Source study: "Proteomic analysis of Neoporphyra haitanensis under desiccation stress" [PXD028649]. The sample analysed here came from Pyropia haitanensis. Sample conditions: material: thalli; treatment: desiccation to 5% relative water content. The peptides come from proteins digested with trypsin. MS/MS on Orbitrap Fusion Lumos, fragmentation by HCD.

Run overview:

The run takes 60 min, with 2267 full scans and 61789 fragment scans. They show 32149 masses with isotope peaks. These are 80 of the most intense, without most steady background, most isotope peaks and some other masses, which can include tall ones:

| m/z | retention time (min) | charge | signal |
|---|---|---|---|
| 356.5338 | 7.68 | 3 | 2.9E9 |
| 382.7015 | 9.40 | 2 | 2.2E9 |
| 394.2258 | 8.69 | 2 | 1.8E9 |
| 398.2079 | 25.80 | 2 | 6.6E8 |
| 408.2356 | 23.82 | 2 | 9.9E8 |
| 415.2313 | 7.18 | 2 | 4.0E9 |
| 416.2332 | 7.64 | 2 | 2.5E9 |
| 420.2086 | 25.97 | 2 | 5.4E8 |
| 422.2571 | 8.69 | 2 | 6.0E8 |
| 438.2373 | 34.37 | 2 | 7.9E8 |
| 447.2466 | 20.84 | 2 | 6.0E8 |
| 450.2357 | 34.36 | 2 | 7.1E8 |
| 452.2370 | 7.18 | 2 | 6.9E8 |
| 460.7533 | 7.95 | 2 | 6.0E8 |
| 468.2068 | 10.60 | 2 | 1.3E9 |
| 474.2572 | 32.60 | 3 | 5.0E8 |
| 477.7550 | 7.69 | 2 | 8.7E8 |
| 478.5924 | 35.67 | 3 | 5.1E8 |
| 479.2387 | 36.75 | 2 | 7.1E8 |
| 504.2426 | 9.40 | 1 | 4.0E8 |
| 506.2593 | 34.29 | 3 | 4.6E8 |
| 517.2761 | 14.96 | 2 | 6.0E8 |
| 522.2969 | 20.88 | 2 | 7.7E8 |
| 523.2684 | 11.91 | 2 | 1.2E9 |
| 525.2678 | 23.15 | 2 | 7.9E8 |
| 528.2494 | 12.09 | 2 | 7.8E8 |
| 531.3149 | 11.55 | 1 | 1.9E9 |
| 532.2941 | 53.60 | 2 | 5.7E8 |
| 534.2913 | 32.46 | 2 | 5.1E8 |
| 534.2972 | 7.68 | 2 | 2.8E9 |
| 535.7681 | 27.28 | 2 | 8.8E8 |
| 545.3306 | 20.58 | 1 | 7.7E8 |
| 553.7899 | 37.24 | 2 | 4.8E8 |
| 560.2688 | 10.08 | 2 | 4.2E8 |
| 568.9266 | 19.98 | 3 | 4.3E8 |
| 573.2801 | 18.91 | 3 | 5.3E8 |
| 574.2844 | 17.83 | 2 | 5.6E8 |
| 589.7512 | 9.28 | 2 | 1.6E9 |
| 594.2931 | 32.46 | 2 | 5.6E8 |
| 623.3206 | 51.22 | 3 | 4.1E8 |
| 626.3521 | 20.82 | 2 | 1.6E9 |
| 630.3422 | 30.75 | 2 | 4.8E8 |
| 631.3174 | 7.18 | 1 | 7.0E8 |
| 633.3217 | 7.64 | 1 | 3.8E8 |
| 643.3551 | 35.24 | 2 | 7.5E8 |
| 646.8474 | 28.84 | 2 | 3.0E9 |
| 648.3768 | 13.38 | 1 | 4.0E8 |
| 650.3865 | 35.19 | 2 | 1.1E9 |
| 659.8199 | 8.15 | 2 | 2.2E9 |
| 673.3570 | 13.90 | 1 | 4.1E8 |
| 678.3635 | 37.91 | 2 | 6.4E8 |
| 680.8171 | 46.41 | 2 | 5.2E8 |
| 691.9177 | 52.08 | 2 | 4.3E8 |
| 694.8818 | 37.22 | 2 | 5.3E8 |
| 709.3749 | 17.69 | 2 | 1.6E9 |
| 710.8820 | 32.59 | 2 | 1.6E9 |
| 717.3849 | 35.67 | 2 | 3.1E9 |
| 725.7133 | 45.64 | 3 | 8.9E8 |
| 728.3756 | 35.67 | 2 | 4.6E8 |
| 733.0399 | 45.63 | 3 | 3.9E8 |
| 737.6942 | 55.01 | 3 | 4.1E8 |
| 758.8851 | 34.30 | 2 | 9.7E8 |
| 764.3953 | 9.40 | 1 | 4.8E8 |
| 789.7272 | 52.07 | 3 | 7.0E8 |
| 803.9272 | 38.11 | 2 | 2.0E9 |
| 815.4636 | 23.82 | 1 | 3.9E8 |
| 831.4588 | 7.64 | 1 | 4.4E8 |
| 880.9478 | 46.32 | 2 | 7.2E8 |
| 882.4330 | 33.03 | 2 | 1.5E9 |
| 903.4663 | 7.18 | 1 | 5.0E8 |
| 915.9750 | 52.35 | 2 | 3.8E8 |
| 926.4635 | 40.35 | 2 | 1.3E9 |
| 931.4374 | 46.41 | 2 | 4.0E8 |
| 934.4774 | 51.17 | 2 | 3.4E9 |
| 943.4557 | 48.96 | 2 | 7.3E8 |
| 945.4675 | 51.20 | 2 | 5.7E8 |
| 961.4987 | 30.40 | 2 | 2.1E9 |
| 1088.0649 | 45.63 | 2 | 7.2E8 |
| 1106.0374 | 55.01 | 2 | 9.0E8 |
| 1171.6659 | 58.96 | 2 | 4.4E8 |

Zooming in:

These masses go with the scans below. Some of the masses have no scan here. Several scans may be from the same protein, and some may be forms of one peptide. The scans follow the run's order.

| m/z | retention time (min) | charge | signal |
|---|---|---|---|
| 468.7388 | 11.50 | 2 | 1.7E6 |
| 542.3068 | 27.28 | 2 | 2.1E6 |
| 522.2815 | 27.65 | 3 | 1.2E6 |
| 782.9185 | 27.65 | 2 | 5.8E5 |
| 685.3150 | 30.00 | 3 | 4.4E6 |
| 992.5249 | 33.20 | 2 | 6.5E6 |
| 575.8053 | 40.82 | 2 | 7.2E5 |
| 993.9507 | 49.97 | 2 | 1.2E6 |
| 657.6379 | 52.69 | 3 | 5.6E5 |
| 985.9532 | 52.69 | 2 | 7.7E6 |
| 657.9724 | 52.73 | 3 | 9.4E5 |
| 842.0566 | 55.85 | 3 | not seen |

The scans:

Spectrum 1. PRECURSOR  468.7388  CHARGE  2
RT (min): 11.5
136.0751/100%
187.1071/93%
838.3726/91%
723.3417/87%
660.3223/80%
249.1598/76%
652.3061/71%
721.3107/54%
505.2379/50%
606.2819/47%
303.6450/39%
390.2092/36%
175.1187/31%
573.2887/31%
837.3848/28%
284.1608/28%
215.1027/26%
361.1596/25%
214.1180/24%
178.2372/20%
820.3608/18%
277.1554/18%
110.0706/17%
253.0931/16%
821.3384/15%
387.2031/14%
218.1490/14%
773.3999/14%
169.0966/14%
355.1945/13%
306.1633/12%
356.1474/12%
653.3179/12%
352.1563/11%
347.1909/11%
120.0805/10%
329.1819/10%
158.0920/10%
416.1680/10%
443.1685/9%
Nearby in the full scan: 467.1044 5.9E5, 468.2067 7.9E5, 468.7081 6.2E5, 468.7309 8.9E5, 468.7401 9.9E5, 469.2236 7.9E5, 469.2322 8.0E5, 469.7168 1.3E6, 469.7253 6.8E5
Fragment assignments:
immonium Y: 136.0751
y2+: 218.1490
a2+: 249.1598
b2+: 277.1554
y3-H2O+: 329.1819
y3+: 347.1909
y7++: 387.2031
y5+: 573.2887
y6+: 660.3223
y7+: 773.3999
Suggested sequence: YLSPEEAK [confident]
Protein: Uncharacterized protein (I4F81_006576, A0ACC3C1L5, Pyropia yezoensis)
Probable second peptide in the scan: VNAFDNTR, 2+, precursor 468.73. Ions: y1+ 175.1187, b2+ 214.1180, y3+ 390.2092, y4+ 505.2379, y5+ 652.3061, y6+ 723.3417, y7+ 837.3848

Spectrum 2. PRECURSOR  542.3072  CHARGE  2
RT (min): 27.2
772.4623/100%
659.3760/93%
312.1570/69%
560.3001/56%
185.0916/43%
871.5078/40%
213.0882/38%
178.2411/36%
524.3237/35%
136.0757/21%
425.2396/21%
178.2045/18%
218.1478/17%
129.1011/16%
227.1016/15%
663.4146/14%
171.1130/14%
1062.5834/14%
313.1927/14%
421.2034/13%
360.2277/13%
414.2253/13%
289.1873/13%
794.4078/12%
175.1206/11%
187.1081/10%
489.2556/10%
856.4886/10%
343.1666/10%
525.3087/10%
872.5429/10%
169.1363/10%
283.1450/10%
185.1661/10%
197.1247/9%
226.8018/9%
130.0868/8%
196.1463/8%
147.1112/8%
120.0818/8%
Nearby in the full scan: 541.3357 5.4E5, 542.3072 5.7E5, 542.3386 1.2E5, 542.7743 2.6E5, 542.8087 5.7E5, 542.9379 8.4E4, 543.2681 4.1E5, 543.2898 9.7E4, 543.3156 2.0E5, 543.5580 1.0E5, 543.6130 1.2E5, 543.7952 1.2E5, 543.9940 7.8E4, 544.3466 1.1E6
Fragment assignments:
y1-H2O+: 129.1011
y1-NH3+: 130.0868
y1+: 147.1112
int(VA): 171.1130
a2+: 185.0916
b2+: 213.0882
y2+: 218.1478
y3+: 289.1873
b3+: 312.1570
y4+: 360.2277
b4+: 425.2396
y6+: 560.3001
y7+: 659.3760
y8+: 772.4623
y9+: 871.5078
Suggested sequence: DPVLVAEAAAK [confident]
Protein: Uncharacterized protein (I4F81_011908, A0ACC3CGY7, Pyropia yezoensis)

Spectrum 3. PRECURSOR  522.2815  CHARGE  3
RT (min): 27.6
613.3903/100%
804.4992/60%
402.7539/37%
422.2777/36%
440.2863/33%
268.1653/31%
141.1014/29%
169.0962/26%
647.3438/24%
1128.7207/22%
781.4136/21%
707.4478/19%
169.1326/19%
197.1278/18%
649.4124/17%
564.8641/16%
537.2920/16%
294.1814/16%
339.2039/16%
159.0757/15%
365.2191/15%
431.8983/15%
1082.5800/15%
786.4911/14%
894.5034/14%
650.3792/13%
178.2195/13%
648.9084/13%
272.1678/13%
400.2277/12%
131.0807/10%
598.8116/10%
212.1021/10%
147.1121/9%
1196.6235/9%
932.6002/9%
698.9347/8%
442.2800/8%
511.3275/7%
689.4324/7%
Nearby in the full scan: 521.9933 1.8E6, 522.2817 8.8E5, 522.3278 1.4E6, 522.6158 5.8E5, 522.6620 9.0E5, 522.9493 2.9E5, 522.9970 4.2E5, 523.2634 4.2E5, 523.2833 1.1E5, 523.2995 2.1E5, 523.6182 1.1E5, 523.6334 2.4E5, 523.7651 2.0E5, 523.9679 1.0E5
Fragment assignments:
a2+: 131.0807
b2+: 159.0757
y2+: 272.1678
y3+: 400.2277
y11+++: 431.8983
y4+: 537.2920
y10++: 598.8116
b12++: 647.3438
y5+: 650.3792
y9+: 1082.5800
y10+: 1196.6235
Suggested sequence: SALPNATIM[Oxidation]LHQPR [confident]
Protein: Uncharacterized protein (I4F81_006576, A0ACC3C1L5, Pyropia yezoensis)

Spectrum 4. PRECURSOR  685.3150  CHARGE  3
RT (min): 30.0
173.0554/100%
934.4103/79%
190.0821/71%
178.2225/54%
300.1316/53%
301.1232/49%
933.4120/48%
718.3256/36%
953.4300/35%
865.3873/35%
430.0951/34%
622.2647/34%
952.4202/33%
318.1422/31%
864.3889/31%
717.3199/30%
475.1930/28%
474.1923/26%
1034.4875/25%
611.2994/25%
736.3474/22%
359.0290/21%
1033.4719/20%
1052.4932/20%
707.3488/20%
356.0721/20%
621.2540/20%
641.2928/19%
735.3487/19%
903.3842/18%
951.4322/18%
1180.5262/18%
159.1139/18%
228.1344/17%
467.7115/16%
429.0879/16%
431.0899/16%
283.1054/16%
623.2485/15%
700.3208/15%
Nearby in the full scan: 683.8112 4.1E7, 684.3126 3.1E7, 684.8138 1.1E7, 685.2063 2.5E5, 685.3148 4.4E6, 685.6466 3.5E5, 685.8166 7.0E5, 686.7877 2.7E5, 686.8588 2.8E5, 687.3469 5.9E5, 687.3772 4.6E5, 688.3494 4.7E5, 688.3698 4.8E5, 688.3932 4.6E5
Fragment assignments: -
Suggested sequence: none found

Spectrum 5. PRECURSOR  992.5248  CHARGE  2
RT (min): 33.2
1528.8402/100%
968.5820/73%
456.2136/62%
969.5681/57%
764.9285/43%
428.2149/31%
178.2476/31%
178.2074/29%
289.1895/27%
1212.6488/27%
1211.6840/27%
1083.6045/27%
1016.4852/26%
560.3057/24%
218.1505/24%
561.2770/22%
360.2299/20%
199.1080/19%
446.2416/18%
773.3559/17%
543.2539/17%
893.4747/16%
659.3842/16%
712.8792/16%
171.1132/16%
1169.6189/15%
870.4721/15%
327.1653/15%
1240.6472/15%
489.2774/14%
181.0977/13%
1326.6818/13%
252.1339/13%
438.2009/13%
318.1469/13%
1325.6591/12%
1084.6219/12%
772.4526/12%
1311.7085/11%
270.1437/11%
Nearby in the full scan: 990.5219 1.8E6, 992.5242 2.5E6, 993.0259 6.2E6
Against scan 2, this peptide measures about 900.44 Da heavier. Recurring here: that scan's y2+, y3+, y4+, y6+, y7+ and y8+. Shifted by that mass: scan 2's b4+ to 1325.6591 (b13+ here).
Fragment assignments:
a2+: 171.1132
b2-H2O+: 181.0977
b2+: 199.1080
y2+: 218.1505
b3-H2O+: 252.1339
b3+: 270.1437
y3+: 289.1895
int(PGY): 318.1469
b4+: 327.1653
y4+: 360.2299
a5+: 428.2149
b5-H2O+: 438.2009
int(PGYK): 446.2416
b5+: 456.2136
y6+: 560.3057
y7+: 659.3842
b14++: 712.8792
y15++: 764.9285
y8+: 772.4526
b8+: 773.3559
y18++: 893.4747
y10+: 968.5820
b10+: 1016.4852
y11+: 1083.6045
y12+: 1211.6840
b13+: 1325.6591
y15+: 1528.8402
Suggested sequence: PTAGEPGYKDPVLVAEAAAK [confident]
Protein: Uncharacterized protein (I4F81_011908, A0ACC3CGY7, Pyropia yezoensis)

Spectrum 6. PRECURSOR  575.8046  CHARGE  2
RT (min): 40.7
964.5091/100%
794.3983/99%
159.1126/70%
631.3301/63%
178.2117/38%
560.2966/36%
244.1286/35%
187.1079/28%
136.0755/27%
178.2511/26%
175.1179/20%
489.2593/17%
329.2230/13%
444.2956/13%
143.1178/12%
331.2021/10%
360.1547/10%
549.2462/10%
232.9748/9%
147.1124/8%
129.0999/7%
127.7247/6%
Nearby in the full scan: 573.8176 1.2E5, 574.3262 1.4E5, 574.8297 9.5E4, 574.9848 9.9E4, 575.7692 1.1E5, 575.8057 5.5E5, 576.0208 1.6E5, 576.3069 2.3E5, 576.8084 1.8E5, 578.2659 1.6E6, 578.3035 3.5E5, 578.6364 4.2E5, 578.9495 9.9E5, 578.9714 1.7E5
Fragment assignments:
immonium Y: 136.0755
a2+: 159.1126
y1+: 175.1179
b2+: 187.1079
b3+: 244.1286
y4+: 489.2593
y5+: 560.2966
y6+: 631.3301
y7+: 794.3983
y9+: 964.5091
Suggested sequence: SVGLYAAWAGR [confident]
Protein: Uncharacterized protein (I4F81_012086, A0ACC3CIH0, Pyropia yezoensis)

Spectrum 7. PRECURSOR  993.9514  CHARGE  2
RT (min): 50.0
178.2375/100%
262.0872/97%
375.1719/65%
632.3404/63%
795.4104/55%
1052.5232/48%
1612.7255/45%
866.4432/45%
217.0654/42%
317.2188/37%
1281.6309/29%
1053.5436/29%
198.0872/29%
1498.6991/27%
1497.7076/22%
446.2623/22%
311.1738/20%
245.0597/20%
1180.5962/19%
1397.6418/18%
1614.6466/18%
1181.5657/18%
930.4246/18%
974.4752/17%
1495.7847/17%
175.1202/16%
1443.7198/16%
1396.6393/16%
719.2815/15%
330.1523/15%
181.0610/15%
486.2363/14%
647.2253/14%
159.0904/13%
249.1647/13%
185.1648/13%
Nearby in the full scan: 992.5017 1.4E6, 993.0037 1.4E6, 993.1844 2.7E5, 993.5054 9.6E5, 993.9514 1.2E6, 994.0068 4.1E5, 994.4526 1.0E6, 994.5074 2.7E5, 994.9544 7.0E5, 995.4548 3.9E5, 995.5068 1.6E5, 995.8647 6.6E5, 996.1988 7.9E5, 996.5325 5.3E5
Fragment assignments:
immonium W: 159.0904
b2-CH4SO+: 198.0872
b2-NH3+: 245.0597
b2+: 262.0872
b3-CH4SO+: 311.1738
y3+: 317.2188
b3+: 375.1719
y4+: 446.2623
int(WEGI): 486.2363
y5+: 632.3404
y6+: 795.4104
y7+: 866.4432
y8+: 1052.5232
y9+: 1180.5962
y10+: 1281.6309
y11+: 1396.6393
y11+ isotope: 1397.6418
y12+: 1497.7076
y12+ isotope: 1498.6991
y13+: 1612.7255
Suggested sequence: M[Oxidation]NIDTDTQWAYWEGIK [confident]
Protein: Uncharacterized protein (I4F81_004361, A0ACC3BUR7, Pyropia yezoensis)

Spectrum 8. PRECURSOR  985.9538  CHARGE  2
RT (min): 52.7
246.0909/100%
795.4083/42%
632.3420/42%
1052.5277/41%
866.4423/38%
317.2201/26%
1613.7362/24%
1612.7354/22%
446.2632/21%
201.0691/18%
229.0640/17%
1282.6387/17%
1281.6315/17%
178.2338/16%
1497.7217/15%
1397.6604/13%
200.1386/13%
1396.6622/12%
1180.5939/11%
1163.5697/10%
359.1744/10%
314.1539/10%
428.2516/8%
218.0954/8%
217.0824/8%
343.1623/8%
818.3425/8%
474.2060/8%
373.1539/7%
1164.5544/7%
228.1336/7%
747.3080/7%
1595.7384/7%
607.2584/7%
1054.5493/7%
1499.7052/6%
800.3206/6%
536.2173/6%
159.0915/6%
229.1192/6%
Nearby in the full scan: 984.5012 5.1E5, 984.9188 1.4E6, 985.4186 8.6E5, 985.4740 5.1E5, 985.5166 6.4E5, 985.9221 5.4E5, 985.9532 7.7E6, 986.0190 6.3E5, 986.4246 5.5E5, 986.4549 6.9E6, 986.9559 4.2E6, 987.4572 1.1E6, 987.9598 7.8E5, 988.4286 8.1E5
Against scan 7, the neutral mass is about 16.00 Da lighter. The peaks in common include scan 7's y6+, y7+, y8+, y9+, y10+, y11+, y12+ and y13+. Moved by the same mass: that scan's b2+ to 246.0909, b3+ to 359.1744.
Fragment assignments:
immonium W: 159.0915
int(NI-CO): 200.1386
int(DT): 217.0824
a2+: 218.0954
int(NI): 228.1336
b2-NH3+: 229.0640
int(ID): 229.1192
b2+: 246.0909
y3+: 317.2201
int(NID): 343.1623
b3+: 359.1744
int(WEG): 373.1539
y4-H2O+: 428.2516
y4+: 446.2632
b4+: 474.2060
int(YWEG): 536.2173
y5+: 632.3420
y6+: 795.4083
y7+: 866.4423
y8+: 1052.5277
y9-NH3+: 1163.5697
y9+: 1180.5939
y10+: 1281.6315
y10+ isotope: 1282.6387
y11+: 1396.6622
y11+ isotope: 1397.6604
y12+: 1497.7217
y13+: 1612.7354
y13+ isotope: 1613.7362
Suggested sequence: MNIDTDTQWAYWEGIK [confident]
Protein: Uncharacterized protein (I4F81_004361, A0ACC3BUR7, Pyropia yezoensis)

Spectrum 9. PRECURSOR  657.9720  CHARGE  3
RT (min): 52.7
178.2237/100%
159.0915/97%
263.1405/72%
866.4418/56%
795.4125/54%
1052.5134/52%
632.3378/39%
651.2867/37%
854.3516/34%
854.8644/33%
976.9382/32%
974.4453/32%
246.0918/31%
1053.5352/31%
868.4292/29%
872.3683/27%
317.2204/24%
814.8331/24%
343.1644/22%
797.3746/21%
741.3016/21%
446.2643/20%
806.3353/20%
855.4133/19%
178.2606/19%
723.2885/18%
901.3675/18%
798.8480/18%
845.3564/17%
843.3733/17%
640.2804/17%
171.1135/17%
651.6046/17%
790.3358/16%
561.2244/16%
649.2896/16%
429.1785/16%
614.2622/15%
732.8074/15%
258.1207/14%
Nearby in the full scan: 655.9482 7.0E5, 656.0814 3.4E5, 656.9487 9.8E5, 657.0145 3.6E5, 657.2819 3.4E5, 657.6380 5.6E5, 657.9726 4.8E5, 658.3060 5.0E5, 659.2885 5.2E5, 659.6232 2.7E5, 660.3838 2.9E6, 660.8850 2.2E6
Fragment assignments:
immonium W: 159.0915
b2+: 246.0918
y3+: 317.2204
int(NID): 343.1644
y4+: 446.2643
y5+: 632.3378
y6+: 795.4125
y7+: 866.4418
b8-H2O+: 901.3675
y8+: 1052.5134
Suggested sequence: MNIDTDTQWAYWEGIK with an M+1 precursor [probable]
Protein: Uncharacterized protein (I4F81_004361, A0ACC3BUR7, Pyropia yezoensis)

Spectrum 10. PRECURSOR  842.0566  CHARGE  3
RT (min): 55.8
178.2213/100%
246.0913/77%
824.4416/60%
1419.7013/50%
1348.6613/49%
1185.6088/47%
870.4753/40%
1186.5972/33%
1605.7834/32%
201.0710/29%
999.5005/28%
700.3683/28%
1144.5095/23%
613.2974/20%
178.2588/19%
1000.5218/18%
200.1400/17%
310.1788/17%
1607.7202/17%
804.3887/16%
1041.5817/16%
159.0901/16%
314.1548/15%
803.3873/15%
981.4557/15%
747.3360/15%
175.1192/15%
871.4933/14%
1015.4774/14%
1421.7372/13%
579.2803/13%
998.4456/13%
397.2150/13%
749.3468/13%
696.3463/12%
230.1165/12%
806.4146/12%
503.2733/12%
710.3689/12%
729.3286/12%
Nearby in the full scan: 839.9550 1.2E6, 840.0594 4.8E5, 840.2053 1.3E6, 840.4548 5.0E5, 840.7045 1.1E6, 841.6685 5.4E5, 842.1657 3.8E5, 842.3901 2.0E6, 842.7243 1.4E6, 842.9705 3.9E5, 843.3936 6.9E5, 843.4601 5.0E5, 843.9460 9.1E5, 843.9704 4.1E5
Against scan 8, the neutral mass is about 553.25 Da heavier. Recurring here: scan 8's b2+. Shifted by that mass: scan 8's y3+ to 870.4753 (y7+ here), y5+ to 1185.6088 (y9+ here), y6+ to 1348.6613 (y10+ here), y7+ to 1419.7013 (y11+ here), y8+ to 1605.7834 (y12+ here).
Fragment assignments:
immonium W: 159.0901
int(TQ): 230.1165
b2+: 246.0913
y2+: 310.1788
y5+: 700.3683
y12++: 803.3873
y7+: 870.4753
y9+: 1185.6088
y10+: 1348.6613
y11+: 1419.7013
y12+: 1605.7834
Suggested sequence: MNIDTDTQWAYWEGIKDFYK [probable]
Protein: Uncharacterized protein (I4F81_004361, A0ACC3BUR7, Pyropia yezoensis)

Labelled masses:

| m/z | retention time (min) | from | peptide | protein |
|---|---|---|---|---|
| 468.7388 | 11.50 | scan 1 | YLSPEEAK | Uncharacterized protein (A0ACC3C1L5) |
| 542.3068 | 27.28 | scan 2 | DPVLVAEAAAK | Uncharacterized protein (A0ACC3CGY7) |
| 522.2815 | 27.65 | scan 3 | SALPNATIM[Oxidation]LHQPR | Uncharacterized protein (A0ACC3C1L5) |
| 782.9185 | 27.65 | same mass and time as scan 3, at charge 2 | SALPNATIM[Oxidation]LHQPR | Uncharacterized protein (A0ACC3C1L5) |
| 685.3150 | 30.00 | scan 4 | unassigned | - |
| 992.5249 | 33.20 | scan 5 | PTAGEPGYKDPVLVAEAAAK | Uncharacterized protein (A0ACC3CGY7) |
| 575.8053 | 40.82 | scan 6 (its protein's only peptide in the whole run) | SVGLYAAWAGR | Uncharacterized protein (A0ACC3CIH0) (rests on one peptide) |
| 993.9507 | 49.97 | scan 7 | M[Oxidation]NIDTDTQWAYWEGIK | Uncharacterized protein (A0ACC3BUR7) |
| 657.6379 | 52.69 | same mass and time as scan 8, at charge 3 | MNIDTDTQWAYWEGIK | Uncharacterized protein (A0ACC3BUR7) |
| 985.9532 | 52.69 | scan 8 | MNIDTDTQWAYWEGIK | Uncharacterized protein (A0ACC3BUR7) |
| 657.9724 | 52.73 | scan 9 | MNIDTDTQWAYWEGIK with an M+1 precursor | Uncharacterized protein (A0ACC3BUR7) |
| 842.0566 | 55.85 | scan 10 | MNIDTDTQWAYWEGIKDFYK | Uncharacterized protein (A0ACC3BUR7) |

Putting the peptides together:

- Scans 1 and 3: 2 peptides of Uncharacterized protein (I4F81_006576, A0ACC3C1L5, Pyropia yezoensis). These scans cover residues 175-188 and 236-243 of its 271 residues.
- Scans 2 and 5: 2 peptides of Uncharacterized protein (I4F81_011908, A0ACC3CGY7, Pyropia yezoensis). These scans cover residues 120-139 of its 192 residues.
- Scans 7, 8, 9 and 10: 2 peptides of Uncharacterized protein (I4F81_004361, A0ACC3BUR7, Pyropia yezoensis). These scans cover residues 285-304 of its 358 residues.